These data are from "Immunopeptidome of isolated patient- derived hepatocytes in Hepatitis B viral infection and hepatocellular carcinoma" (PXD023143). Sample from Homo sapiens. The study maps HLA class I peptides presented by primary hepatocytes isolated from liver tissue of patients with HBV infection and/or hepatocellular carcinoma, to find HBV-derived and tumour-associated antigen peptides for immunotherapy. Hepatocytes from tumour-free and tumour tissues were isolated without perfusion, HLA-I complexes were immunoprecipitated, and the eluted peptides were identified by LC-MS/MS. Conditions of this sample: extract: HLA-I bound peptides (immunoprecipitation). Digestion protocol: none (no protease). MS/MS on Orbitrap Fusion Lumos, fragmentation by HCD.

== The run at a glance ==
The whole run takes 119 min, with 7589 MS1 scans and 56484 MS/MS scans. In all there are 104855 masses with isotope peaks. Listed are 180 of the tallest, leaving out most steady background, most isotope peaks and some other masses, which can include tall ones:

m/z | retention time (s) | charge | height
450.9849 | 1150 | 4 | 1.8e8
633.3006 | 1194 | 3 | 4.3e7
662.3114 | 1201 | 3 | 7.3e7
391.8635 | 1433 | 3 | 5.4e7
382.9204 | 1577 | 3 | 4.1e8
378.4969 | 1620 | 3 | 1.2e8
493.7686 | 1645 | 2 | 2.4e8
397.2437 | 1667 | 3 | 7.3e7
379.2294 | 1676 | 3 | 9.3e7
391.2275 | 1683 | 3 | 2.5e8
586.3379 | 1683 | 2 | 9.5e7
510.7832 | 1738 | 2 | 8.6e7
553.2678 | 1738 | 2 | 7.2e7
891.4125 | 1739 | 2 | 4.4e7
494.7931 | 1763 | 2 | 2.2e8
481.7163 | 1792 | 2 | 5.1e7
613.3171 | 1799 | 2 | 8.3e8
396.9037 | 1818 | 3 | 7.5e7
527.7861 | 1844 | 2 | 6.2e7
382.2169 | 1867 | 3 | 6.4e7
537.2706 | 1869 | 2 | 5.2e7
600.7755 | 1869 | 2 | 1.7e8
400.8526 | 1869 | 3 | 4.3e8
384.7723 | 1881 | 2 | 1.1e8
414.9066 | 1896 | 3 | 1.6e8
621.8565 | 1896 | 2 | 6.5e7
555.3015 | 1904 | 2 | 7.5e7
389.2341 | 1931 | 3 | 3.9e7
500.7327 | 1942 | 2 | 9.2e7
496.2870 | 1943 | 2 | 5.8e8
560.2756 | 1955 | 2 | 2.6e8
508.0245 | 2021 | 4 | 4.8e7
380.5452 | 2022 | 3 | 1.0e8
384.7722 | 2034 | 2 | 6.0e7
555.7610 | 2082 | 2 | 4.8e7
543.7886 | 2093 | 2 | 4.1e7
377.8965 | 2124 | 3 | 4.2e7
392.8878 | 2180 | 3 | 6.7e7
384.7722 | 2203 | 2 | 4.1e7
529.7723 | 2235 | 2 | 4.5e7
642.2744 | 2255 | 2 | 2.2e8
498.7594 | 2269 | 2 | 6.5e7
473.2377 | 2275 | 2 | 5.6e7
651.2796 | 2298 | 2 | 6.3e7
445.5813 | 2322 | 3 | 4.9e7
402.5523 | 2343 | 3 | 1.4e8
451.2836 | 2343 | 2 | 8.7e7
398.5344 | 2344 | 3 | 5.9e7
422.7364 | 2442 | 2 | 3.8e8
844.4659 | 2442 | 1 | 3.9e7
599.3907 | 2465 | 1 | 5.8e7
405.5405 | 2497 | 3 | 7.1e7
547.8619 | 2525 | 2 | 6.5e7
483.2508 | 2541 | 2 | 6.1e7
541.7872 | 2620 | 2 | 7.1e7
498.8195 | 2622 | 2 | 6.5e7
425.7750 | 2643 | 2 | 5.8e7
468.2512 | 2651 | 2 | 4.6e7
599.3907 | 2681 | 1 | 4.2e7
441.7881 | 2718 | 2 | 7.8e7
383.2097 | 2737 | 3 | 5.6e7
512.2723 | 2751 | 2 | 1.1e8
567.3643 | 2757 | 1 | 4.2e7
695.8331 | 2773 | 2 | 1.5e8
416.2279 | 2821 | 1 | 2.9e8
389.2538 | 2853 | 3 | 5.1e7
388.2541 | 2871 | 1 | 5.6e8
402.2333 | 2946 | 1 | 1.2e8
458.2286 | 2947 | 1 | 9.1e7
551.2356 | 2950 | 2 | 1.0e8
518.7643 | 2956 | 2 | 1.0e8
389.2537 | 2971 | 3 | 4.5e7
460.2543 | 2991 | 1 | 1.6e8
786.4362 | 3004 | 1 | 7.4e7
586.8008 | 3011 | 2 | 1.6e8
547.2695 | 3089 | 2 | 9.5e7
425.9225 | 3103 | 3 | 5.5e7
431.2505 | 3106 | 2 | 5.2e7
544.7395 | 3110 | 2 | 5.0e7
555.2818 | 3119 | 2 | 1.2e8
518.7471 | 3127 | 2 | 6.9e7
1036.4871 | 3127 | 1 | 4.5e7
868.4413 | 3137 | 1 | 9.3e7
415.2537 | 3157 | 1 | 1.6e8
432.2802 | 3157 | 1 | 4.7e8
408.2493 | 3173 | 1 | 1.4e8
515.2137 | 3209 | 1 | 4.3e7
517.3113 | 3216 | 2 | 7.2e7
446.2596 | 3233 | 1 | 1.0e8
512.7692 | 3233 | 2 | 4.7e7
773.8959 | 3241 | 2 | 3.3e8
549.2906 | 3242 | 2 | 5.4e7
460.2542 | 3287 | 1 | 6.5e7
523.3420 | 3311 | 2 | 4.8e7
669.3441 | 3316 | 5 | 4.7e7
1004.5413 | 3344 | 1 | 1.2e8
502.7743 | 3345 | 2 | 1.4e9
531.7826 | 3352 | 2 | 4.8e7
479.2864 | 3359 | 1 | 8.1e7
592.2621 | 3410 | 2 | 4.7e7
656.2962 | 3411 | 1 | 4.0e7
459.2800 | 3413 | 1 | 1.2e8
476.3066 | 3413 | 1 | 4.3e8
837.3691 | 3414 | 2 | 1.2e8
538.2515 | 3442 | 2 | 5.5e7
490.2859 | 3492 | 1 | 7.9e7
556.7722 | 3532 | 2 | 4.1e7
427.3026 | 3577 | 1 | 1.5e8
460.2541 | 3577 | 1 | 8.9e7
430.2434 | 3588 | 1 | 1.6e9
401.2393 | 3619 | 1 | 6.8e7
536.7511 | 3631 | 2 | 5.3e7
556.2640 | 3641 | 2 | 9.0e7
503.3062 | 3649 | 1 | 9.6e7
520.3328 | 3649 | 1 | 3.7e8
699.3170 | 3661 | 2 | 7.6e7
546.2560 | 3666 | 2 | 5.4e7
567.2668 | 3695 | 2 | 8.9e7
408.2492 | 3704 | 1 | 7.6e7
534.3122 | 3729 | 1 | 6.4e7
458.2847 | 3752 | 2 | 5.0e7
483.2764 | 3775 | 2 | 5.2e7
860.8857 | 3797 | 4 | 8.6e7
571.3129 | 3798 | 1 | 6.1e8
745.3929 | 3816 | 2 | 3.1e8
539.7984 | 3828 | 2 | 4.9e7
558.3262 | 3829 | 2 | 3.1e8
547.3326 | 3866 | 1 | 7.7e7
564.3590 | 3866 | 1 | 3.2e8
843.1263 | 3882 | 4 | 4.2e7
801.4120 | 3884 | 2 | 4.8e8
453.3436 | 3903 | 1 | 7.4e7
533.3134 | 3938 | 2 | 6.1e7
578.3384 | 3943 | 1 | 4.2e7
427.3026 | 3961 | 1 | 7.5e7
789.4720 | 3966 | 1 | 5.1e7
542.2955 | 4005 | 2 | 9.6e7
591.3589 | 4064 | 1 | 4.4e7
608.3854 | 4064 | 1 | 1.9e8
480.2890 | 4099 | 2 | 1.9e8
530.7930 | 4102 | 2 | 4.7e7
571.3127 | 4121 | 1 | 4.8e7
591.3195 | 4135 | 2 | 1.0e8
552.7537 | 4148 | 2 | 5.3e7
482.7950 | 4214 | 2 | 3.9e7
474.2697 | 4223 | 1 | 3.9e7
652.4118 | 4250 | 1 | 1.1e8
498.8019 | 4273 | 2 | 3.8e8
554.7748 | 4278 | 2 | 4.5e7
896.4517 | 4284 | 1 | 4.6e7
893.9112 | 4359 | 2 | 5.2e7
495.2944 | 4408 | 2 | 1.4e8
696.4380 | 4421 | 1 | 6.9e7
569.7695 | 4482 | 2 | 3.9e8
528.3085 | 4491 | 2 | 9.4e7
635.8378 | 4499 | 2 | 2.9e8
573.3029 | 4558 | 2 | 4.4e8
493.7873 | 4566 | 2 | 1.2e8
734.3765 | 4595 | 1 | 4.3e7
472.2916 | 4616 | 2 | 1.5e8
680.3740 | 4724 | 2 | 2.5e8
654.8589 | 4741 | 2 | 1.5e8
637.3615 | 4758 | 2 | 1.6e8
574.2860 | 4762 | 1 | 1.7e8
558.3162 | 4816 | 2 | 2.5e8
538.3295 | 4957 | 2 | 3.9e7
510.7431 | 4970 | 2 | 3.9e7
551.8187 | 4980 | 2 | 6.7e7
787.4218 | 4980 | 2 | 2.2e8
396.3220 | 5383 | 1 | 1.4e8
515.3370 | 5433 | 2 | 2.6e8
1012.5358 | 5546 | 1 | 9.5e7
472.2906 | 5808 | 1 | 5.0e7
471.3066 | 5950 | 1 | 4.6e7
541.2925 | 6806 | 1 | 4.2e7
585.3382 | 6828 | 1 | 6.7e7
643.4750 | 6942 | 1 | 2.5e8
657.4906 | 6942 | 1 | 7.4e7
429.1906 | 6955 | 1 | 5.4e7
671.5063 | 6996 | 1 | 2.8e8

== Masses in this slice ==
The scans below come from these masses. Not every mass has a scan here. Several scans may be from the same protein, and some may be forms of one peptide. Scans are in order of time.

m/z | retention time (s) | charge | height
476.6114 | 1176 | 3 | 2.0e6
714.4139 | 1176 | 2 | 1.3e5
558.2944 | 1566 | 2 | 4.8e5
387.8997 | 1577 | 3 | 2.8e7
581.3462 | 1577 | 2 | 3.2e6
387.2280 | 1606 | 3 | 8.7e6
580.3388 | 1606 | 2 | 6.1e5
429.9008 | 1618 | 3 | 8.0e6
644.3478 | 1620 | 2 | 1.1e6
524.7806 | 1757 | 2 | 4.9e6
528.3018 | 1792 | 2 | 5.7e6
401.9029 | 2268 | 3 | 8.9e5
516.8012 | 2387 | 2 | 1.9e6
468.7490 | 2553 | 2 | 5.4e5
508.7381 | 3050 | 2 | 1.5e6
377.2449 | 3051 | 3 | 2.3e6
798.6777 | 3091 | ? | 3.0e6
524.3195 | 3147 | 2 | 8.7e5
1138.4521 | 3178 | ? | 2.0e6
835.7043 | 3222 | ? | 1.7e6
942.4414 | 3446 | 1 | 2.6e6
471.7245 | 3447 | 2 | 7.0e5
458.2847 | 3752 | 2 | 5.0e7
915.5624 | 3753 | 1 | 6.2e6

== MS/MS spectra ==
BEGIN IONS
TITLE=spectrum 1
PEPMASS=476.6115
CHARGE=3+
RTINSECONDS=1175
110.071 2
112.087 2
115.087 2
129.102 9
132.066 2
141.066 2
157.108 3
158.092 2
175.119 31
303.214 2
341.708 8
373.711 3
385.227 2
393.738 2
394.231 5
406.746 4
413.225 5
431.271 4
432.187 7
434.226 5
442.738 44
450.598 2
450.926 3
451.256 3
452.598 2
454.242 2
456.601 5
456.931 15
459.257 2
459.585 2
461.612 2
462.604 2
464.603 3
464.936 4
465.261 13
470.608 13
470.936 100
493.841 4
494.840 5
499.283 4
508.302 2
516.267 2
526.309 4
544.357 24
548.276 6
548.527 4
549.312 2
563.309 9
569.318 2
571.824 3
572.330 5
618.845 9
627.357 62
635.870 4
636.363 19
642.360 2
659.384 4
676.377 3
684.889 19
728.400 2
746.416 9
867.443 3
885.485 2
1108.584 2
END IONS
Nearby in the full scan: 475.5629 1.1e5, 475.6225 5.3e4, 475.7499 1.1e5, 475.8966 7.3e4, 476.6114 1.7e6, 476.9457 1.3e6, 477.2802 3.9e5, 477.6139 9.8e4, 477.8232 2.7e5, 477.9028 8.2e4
Ranked matches:
1. RQQLRSDIQKR - 0.99
Source protein: Large proline-rich protein BAG6 (BAG6, P46379)
Matched peaks:
imm R-NH3: 112.087
y1-H2O: 157.108
y1-NH3: 158.092
y1: 175.119
y2: 303.214
b5++: 341.708
y6++: 373.711
b6++: 385.227
b3: 413.225
y3: 431.271
b7-NH3++: 434.226
b7++: 442.738
prec-H2O+++: 470.608
prec-NH3+++: 470.936
b8++: 499.283
y8++: 508.302
b4: 526.309
y4: 544.357
b9++: 563.309
y9++: 572.330
b10-NH3++: 618.845
b10++: 627.357
y10++: 636.363
y5-NH3: 642.360
y5: 659.384
y6-H2O: 728.400
y6: 746.416
b7-NH3: 867.443
y7-NH3: 885.485
b9-NH3: 1108.584

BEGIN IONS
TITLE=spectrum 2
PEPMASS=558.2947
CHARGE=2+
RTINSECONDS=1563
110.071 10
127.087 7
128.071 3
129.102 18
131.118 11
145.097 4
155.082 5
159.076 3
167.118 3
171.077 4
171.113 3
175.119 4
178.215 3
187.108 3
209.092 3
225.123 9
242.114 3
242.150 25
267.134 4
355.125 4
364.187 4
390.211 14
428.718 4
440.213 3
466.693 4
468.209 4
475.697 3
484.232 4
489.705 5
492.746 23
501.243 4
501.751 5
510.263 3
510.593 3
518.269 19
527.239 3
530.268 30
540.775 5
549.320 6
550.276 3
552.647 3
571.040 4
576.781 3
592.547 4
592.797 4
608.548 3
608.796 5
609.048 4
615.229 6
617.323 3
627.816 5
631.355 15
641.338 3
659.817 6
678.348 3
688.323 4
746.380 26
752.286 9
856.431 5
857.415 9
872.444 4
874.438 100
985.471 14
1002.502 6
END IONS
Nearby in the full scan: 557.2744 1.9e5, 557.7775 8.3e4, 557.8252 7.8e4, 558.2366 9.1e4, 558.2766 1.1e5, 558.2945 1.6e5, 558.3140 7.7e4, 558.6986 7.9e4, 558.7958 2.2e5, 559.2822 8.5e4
Ranked matches:
1. IQQDIQSQR - 0.99
Source protein: Large proline-rich protein BAG6 (BAG6, P46379)
Matched peaks:
y1: 175.119
b2-NH3: 225.123
b2: 242.150
y3: 390.211
y7-H2O++: 428.718
b4-NH3: 468.209
y8-H2O++: 492.746
y4-NH3: 501.243
y8++: 501.751
y4: 518.269
y5: 631.355
y6: 746.380
y7-H2O: 856.431
y7-NH3: 857.415
y7: 874.438
y8-NH3: 985.471
y8: 1002.502

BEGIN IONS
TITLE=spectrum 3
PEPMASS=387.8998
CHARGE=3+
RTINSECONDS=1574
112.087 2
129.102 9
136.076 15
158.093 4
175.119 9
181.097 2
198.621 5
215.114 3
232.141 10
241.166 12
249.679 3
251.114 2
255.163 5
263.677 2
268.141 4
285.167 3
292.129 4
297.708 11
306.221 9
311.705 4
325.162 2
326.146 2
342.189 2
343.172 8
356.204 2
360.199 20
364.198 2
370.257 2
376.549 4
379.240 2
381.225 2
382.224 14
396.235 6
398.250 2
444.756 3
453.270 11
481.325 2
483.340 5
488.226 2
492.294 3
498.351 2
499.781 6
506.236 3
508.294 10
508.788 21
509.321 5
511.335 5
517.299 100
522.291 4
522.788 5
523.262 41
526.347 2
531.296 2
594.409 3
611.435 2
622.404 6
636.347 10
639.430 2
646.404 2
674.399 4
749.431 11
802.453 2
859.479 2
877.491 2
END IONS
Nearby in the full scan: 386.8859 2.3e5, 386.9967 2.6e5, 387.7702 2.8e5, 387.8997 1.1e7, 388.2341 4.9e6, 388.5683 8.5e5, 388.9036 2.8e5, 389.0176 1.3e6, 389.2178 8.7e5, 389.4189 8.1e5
Ranked matches:
1. KQRLIYQGR - 0.99
Source protein: Large proline-rich protein BAG6 (BAG6, P46379)
Matched peaks:
imm R-NH3: 112.087
imm Y: 136.076
y1-NH3: 158.093
y1: 175.119
b3-NH3++: 198.621
y2-NH3: 215.114
y2: 232.141
b4-NH3++: 255.163
b4++: 263.677
internal-QR: 285.167
internal-YQ: 292.129
b5-NH3++: 311.705
y3-H2O: 342.189
y3-NH3: 343.172
y3: 360.199
prec-NH3+++: 382.224
b3-NH3: 396.235
internal-QRL: 398.250
y7-NH3++: 444.756
y7++: 453.270
a4: 498.351
y4-NH3: 506.236
y8-NH3++: 508.788
b4-NH3: 509.321
internal-QRLI: 511.335
y8++: 517.299
y4: 523.262
b4: 526.347
a5: 611.435
b5-NH3: 622.404
y5: 636.347
b5: 639.430
y6: 749.431

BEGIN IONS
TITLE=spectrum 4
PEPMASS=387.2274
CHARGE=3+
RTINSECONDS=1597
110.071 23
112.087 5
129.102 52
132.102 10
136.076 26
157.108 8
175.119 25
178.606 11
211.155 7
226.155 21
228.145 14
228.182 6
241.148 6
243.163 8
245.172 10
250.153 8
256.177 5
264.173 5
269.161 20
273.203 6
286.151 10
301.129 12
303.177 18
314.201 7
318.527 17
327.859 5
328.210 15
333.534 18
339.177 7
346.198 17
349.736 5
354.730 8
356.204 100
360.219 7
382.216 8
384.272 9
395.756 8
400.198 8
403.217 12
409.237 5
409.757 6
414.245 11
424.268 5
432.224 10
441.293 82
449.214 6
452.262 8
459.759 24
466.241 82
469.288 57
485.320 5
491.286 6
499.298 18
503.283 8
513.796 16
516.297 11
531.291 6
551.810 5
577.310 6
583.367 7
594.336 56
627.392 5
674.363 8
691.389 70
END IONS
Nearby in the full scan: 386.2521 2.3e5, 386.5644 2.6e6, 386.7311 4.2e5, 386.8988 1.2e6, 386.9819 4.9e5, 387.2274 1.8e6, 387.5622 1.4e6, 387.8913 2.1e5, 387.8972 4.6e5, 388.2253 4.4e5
Ranked matches:
1. RAQLPKYQR - 0.99
Source protein: BUB3-interacting and GLEBS motif-containing protein ZNF207 (ZNF207, O43670)
Matched peaks:
imm R-NH3: 112.087
imm Y: 136.076
y1-H2O: 157.108
y1: 175.119
b3++: 178.606
internal-PK: 226.155
b2: 228.145
y2-NH3: 286.151
y2: 303.177
a3: 328.210
b3-NH3: 339.177
y5++: 346.198
b3: 356.204
a4: 441.293
y3-NH3: 449.214
b4-NH3: 452.262
y3: 466.241
b4: 469.288
y4-NH3: 577.310
y4: 594.336
y5-NH3: 674.363
y5: 691.389
Further peaks fit a co-eluting peptide: RVKDKVYHL/3 at m/z 386.56, with y1 132.102, b2 256.177, y2 269.161, b3 384.272, y3 432.224, b4 499.298, y4 531.291, b5 627.392

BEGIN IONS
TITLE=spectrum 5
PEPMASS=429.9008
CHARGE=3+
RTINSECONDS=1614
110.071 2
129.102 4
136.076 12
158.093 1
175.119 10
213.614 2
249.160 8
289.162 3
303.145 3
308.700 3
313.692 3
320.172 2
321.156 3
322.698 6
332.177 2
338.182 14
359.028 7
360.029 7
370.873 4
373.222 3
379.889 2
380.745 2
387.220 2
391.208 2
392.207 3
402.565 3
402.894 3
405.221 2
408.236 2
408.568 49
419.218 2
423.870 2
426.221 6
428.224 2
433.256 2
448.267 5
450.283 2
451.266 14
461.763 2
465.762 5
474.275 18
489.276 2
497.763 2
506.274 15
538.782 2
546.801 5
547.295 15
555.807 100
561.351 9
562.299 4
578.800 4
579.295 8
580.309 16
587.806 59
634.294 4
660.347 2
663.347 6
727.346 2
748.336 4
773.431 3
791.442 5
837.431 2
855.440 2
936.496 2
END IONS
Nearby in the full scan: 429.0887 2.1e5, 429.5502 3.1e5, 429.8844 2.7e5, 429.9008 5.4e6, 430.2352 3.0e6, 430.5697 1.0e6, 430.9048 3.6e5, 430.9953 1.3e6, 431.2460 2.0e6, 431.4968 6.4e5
Ranked matches:
1. LYRKM(ox)EIYR - 0.99
Source protein: Histone deacetylase 2 (HDAC2, Q92769) (or a close relative)
Matched peaks:
imm Y: 136.076
y1-NH3: 158.093
y1: 175.119
a2: 249.160
y2-H2O: 320.172
y2-NH3: 321.156
y2: 338.182
y8+++: 392.207
prec-CH4SO+++: 408.568
b6++: 419.218
y6++: 428.224
b3: 433.256
internal-YRK: 448.267
y3: 451.266
y7-CH4SO++: 474.275
y7-NH3++: 497.763
y7++: 506.274
y8-CH4SO++: 555.807
b4: 561.351
y4-H2O: 562.299
y8-H2O++: 578.800
y8-NH3++: 579.295
y4: 580.309
y8++: 587.806
y5-CH4SO: 663.347
y5: 727.346
b6-CH4SO: 773.431
y6-CH4SO: 791.442
b6: 837.431
y6: 855.440

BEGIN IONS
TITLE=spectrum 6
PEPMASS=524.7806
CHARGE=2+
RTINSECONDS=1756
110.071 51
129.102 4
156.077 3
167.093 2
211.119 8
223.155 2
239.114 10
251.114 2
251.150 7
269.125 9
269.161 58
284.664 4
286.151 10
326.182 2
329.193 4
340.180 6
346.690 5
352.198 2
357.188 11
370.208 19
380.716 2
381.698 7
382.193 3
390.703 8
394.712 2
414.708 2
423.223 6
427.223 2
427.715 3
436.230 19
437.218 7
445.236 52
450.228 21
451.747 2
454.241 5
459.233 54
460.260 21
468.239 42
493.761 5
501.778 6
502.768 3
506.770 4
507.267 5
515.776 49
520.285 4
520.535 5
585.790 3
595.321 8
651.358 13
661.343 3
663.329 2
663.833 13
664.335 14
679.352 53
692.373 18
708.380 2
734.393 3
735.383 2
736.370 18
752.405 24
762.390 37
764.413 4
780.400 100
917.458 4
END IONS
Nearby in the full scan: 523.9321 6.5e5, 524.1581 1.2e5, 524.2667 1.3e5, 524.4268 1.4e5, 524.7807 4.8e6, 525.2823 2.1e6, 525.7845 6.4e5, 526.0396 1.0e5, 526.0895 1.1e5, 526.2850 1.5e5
Ranked matches:
1. ERAPPQTHL - 0.99
Source protein: Large proline-rich protein BAG6 (BAG6, P46379)
Matched peaks:
imm H: 110.071
internal-TH-CO: 211.119
internal-TH: 239.114
y2-H2O: 251.150
b2-NH3: 269.125
y2: 269.161
b2: 286.151
a3: 329.193
b6++: 340.180
y6++: 346.690
y3-H2O: 352.198
b3: 357.188
y3: 370.208
b7-H2O++: 381.698
b7-NH3++: 382.193
b7++: 390.703
b4-H2O: 436.230
b4-NH3: 437.218
b8-H2O++: 450.228
y8-NH3++: 451.747
b4: 454.241
b8++: 459.233
y8++: 460.260
prec-H2O++: 515.776
y5: 595.321
a6: 651.358
b6-H2O: 661.343
b6: 679.352
y6: 692.373
a7: 752.405
b7-H2O: 762.390
b7: 780.400
b8: 917.458

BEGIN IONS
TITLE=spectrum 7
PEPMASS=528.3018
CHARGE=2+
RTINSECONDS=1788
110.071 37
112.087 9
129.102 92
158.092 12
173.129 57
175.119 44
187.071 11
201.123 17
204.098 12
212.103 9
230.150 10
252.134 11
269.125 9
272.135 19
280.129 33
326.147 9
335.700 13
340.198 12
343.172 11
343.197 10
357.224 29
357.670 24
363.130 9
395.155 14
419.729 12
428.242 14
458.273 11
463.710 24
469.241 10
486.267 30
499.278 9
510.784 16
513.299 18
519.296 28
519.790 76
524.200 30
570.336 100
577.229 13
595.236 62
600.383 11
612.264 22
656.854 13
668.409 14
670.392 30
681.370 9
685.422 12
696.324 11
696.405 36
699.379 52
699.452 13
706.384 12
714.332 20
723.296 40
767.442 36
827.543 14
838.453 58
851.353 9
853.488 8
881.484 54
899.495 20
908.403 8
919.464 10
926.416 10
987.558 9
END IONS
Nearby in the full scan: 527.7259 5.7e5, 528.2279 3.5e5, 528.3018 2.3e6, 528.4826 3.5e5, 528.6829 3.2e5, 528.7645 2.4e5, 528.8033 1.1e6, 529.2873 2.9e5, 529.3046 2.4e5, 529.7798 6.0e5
Ranked matches:
1. SIREPIANR - 0.99
Source protein: NAD kinase 2, mitochondrial (NADK2, Q4G0N4)
Matched peaks:
imm R-NH3: 112.087
y1-NH3: 158.092
a2: 173.129
y1: 175.119
b2: 201.123
y2-NH3: 272.135
b3-NH3: 340.198
y3-NH3: 343.172
b3: 357.224
y7-NH3++: 419.729
y7++: 428.242
a4: 458.273
b4-NH3: 469.241
b4: 486.267
prec-H2O++: 519.296
prec-NH3++: 519.790
y5: 570.336
a6: 668.409
y6-H2O: 681.370
b6: 696.405
y6: 699.379
b7: 767.442
y7-NH3: 838.453
a8: 853.488
b8: 881.484

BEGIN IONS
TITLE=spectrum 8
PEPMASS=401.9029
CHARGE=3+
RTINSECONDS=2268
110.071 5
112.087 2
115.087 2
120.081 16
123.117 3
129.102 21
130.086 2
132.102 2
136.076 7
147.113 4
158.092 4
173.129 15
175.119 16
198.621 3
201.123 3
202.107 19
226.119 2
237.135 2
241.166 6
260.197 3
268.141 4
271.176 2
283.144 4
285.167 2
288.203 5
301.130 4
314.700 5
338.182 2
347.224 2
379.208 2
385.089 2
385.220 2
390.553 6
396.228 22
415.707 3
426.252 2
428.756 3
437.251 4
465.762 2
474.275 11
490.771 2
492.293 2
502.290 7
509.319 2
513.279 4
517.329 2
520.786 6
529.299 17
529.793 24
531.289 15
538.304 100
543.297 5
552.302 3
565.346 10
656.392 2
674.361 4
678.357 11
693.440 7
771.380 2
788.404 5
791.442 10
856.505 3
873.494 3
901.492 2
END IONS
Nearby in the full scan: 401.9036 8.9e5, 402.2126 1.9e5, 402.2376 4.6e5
Ranked matches:
1. KQRLFENLR - 0.99
Source protein: Histone deacetylase 2 (HDAC2, Q92769) (or a close relative)
Matched peaks:
imm R-NH3: 112.087
b2-H2O++: 120.081
y1-NH3: 158.092
y1: 175.119
b3-NH3++: 198.621
y2-NH3: 271.176
internal-QR: 285.167
y2: 288.203
y3-NH3: 385.220
y6++: 396.228
y7-NH3++: 465.762
y7++: 474.275
b4-NH3: 509.319
y4-H2O: 513.279
y8-H2O++: 529.299
y8-NH3++: 529.793
y4: 531.289
y8++: 538.304
b5-NH3: 656.392
y5: 678.357
y6: 791.442

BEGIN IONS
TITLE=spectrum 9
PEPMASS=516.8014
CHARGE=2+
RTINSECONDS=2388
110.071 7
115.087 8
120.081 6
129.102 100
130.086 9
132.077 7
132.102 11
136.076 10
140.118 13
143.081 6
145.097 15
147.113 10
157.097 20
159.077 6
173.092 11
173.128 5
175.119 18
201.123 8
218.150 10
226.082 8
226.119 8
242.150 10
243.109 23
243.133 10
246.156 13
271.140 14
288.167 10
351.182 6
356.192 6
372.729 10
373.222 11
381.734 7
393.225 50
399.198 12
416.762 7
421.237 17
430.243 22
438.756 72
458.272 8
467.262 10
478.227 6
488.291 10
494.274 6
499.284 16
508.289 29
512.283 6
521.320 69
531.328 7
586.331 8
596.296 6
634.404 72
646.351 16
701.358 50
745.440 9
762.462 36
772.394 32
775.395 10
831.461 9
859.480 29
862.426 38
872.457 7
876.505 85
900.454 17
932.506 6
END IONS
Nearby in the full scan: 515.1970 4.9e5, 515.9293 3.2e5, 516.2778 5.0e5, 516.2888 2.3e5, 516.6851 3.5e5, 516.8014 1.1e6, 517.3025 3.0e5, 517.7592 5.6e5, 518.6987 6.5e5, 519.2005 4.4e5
Ranked matches:
1. GVNQLKFAR - 0.99
Source protein: Large ribosomal subunit protein eL15 (RPL15, P61313)
Matched peaks:
imm F: 120.081
a2: 129.102
b2: 157.097
y1: 175.119
internal-QL: 242.150
internal-NQ: 243.109
y2: 246.156
b3: 271.140
internal-NQL: 356.192
y6-NH3++: 373.222
y6++: 381.734
y3: 393.225
b4: 399.198
y7-NH3++: 430.243
y7++: 438.756
y8++: 488.291
b5-H2O: 494.274
prec-NH3++: 508.289
b5: 512.283
y4: 521.320
y5: 634.404
y6-NH3: 745.440
y6: 762.462
y7-NH3: 859.480
y7: 876.505
Further peaks fit a co-eluting peptide: TASEDGSVRL/2 at m/z 517.76, with y1 132.102, b2 173.092, y5 531.328, y6 646.351, y7 775.395, y8 862.426

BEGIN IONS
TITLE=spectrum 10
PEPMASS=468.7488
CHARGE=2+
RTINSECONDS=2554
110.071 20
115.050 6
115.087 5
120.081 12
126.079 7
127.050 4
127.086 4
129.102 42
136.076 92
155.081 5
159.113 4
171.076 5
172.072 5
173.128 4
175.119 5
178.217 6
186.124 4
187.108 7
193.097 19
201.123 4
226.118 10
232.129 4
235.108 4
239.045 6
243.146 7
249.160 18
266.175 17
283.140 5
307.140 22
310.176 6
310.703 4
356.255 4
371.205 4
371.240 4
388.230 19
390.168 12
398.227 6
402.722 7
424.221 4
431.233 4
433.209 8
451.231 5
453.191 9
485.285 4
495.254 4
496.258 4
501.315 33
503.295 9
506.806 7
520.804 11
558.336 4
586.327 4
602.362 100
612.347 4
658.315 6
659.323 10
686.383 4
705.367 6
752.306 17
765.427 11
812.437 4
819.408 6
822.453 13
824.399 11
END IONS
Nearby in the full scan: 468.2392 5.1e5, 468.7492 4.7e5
Ranked matches:
1. GGGYTIRNV - 0.99
Source protein: Histone deacetylase 2 (HDAC2, Q92769) (or a close relative)
Matched peaks:
b2: 115.050
imm Y: 136.076
b3: 172.072
y2: 232.129
y3-NH3: 371.205
internal-TIR: 371.240
y3: 388.230
y7-H2O++: 402.722
y8-H2O++: 431.233
internal-TIRN: 485.285
y4: 501.315
y5: 602.362
b7: 705.367
y6: 765.427
b8: 819.408
y7: 822.453

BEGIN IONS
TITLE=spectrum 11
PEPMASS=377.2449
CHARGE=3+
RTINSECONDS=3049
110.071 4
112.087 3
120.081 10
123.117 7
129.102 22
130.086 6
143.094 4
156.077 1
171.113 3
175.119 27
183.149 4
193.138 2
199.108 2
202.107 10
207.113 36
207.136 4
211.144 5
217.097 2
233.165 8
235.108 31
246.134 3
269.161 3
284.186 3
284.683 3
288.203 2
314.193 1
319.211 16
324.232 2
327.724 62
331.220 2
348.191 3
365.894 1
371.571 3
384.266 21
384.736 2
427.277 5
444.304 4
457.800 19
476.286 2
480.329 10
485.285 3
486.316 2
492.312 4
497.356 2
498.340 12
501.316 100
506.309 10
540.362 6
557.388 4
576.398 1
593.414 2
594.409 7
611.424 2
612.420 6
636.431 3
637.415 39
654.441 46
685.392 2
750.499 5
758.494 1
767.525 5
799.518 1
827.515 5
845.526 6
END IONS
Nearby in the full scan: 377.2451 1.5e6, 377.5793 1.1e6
Ranked matches:
1. KSFLPLIRR - 0.99
Source protein: D-beta-hydroxybutyrate dehydrogenase, mitochondrial (BDH1, Q02338)
Matched peaks:
imm R-NH3: 112.087
imm F: 120.081
y1: 175.119
internal-LP-CO: 183.149
b2-NH3: 199.108
internal-SF-CO: 207.113
internal-LP: 211.144
internal-SF-H2O: 217.097
internal-SF: 235.108
y2-NH3: 314.193
y5-NH3++: 319.211
y5++: 327.724
y2: 331.220
internal-SFL: 348.191
prec-NH3+++: 371.571
y6++: 384.266
y3-NH3: 427.277
y3: 444.304
y7++: 457.800
b4: 476.286
internal-PLIR: 480.329
y8-H2O++: 492.312
y8++: 501.316
y4-NH3: 540.362
y4: 557.388
y5-NH3: 637.415
y5: 654.441
y6-NH3: 750.499
y6: 767.525

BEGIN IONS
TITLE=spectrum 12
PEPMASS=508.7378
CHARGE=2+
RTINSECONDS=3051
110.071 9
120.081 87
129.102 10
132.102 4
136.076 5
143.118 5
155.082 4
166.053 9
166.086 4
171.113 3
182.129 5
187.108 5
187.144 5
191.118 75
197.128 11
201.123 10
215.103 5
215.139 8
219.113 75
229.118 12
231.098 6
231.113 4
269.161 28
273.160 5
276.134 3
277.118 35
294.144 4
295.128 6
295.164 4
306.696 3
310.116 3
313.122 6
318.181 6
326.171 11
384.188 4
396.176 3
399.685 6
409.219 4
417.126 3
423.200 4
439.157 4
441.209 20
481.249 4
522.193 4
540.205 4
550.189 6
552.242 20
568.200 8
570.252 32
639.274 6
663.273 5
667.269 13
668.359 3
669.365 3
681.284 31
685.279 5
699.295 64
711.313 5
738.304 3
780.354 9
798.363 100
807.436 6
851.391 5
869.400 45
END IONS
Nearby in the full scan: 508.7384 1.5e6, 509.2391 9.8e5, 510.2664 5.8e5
Ranked matches:
1. FAVEEGDHL - 0.99
Source protein: Probable ATP-dependent RNA helicase DHX35 (DHX35, Q9H5Z1)
Matched peaks:
imm H: 110.071
imm F: 120.081
y1: 132.102
internal-AV-CO: 143.118
internal-AV: 171.113
a2: 191.118
internal-VE-CO: 201.123
b2: 219.113
internal-VE: 229.118
y2: 269.161
internal-GDH: 310.116
b3: 318.181
y3: 384.188
y7++: 399.685
y4-H2O: 423.200
internal-EGDH: 439.157
y4: 441.209
y5-H2O: 552.242
y5: 570.252
y6-H2O: 681.284
y6: 699.295
y7-H2O: 780.354
y7: 798.363
y8-H2O: 851.391
y8: 869.400

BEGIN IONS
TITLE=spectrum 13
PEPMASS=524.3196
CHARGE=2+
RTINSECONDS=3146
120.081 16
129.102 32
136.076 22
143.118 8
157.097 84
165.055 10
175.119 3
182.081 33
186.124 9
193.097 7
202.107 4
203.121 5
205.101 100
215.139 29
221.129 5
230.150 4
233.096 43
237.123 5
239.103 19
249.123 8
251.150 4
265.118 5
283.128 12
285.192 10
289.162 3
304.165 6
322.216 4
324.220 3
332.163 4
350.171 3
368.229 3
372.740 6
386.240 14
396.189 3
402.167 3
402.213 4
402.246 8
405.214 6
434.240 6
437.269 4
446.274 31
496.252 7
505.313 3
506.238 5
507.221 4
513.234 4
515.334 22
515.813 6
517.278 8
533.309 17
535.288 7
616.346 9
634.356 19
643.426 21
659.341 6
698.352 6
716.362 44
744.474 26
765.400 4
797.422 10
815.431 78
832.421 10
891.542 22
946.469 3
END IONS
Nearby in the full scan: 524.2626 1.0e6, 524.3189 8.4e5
Ranked matches:
1. GVFTKLINR - 0.99
Source protein: Stress-70 protein, mitochondrial (HSPA9, P38646)
Matched peaks:
imm F: 120.081
a2: 129.102
b2: 157.097
y1: 175.119
y2: 289.162
b3: 304.165
y5++: 322.216
y6++: 372.740
y3: 402.246
b4: 405.214
y7++: 446.274
a5: 505.313
y4: 515.334
b5: 533.309
y5: 643.426
y6: 744.474
y7: 891.542
Further peaks fit a co-eluting peptide: TMVGKTFTY/2 at m/z 524.26, with y1 182.081, b2 233.096, y2 283.128, b3 332.163, b5 517.278, y5 659.341, y6 716.362, b7 765.400, y7 815.431, y8 946.469

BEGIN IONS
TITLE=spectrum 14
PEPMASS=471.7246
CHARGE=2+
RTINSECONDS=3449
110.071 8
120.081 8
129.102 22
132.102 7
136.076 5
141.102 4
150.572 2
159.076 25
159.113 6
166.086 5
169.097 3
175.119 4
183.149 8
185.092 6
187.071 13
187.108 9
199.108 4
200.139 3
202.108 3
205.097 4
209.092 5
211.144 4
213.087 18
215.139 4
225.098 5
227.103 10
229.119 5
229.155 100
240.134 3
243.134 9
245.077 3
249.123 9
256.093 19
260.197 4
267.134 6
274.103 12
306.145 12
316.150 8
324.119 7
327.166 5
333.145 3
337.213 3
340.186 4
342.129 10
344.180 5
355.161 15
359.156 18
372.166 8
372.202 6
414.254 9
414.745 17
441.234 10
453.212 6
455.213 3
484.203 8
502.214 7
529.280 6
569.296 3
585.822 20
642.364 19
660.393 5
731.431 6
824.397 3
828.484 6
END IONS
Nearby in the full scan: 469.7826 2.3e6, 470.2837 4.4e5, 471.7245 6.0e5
Ranked matches:
1. DASVEPDPL - 0.99
Source protein: NADH dehydrogenase [ubiquinone] 1 beta subcomplex subunit 7 (NDUFB7, P17568)
Matched peaks:
y1: 132.102
a2: 159.076
b2: 187.071
y2-H2O: 211.144
y2: 229.155
b3-H2O: 256.093
b3: 274.103
internal-SVE: 316.150
internal-EPD-H2O: 324.119
internal-EPD: 342.129
y3: 344.180
b4-H2O: 355.161
y4: 441.234
b5-H2O: 484.203
b5: 502.214

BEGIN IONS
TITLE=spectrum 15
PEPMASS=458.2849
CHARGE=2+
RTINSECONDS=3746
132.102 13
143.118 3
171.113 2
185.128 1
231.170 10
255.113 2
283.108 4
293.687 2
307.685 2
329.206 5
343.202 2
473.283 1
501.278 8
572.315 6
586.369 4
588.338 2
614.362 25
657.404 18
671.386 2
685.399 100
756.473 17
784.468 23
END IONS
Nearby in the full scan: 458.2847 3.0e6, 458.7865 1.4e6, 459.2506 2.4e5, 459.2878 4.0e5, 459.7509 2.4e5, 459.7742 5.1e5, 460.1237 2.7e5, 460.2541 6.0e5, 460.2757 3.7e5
Ranked matches:
1. SRSVALAVL - 0.99
Source protein: Beta-2-microglobulin (B2M, P61769)
Matched peaks:
y1: 132.102
internal-VA-CO: 143.118
internal-VA: 171.113
internal-AL: 185.128
y2: 231.170
b6++: 307.685
b7++: 343.202
a5: 473.283
b5: 501.278
a6: 586.369
b6: 614.362
a7: 657.404
b7: 685.399
a8: 756.473
b8: 784.468

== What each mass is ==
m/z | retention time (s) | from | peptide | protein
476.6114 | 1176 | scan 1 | RQQLRSDIQKR | BAG6
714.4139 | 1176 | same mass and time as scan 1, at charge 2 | RQQLRSDIQKR | BAG6
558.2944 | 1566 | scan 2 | IQQDIQSQR | BAG6
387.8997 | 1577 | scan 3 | KQRLIYQGR | BAG6
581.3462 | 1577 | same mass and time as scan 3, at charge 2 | KQRLIYQGR | BAG6
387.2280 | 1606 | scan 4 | RAQLPKYQR | ZNF207
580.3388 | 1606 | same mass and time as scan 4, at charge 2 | RAQLPKYQR | ZNF207
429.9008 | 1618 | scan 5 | LYRKM(ox)EIYR | HDAC2 (or a close relative)
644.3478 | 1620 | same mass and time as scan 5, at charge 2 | LYRKM(ox)EIYR | HDAC2 (or a close relative)
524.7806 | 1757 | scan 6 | ERAPPQTHL | BAG6
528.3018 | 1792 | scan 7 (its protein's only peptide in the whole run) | SIREPIANR | NADK2 (rests on one peptide)
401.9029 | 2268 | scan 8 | KQRLFENLR | HDAC2 (or a close relative)
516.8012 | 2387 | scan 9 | GVNQLKFAR | RPL15
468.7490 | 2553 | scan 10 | GGGYTIRNV | HDAC2 (or a close relative)
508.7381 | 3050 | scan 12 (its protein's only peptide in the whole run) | FAVEEGDHL | DHX35 (rests on one peptide)
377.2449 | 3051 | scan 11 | KSFLPLIRR | BDH1
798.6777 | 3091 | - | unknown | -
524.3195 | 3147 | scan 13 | GVFTKLINR | HSPA9
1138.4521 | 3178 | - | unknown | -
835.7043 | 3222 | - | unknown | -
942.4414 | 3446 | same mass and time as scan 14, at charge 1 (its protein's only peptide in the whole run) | DASVEPDPL | NDUFB7 (rests on one peptide)
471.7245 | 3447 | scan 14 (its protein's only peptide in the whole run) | DASVEPDPL | NDUFB7 (rests on one peptide)
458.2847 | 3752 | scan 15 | SRSVALAVL | B2M
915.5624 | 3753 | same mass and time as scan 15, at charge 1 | SRSVALAVL | B2M

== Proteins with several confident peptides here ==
- Scans 1, 2, 3 and 6: 4 peptides of Large proline-rich protein BAG6 (BAG6, P46379). These scans cover residues 56-64, 86-94, 1022-1030 and 1099-1109 of its 1132 residues.
- Scans 5, 8 and 10: 3 peptides of Histone deacetylase 2 (HDAC2, Q92769). These scans cover residues 48-56, 301-309 and 364-372 of its 488 residues. Each could also come from a close relative.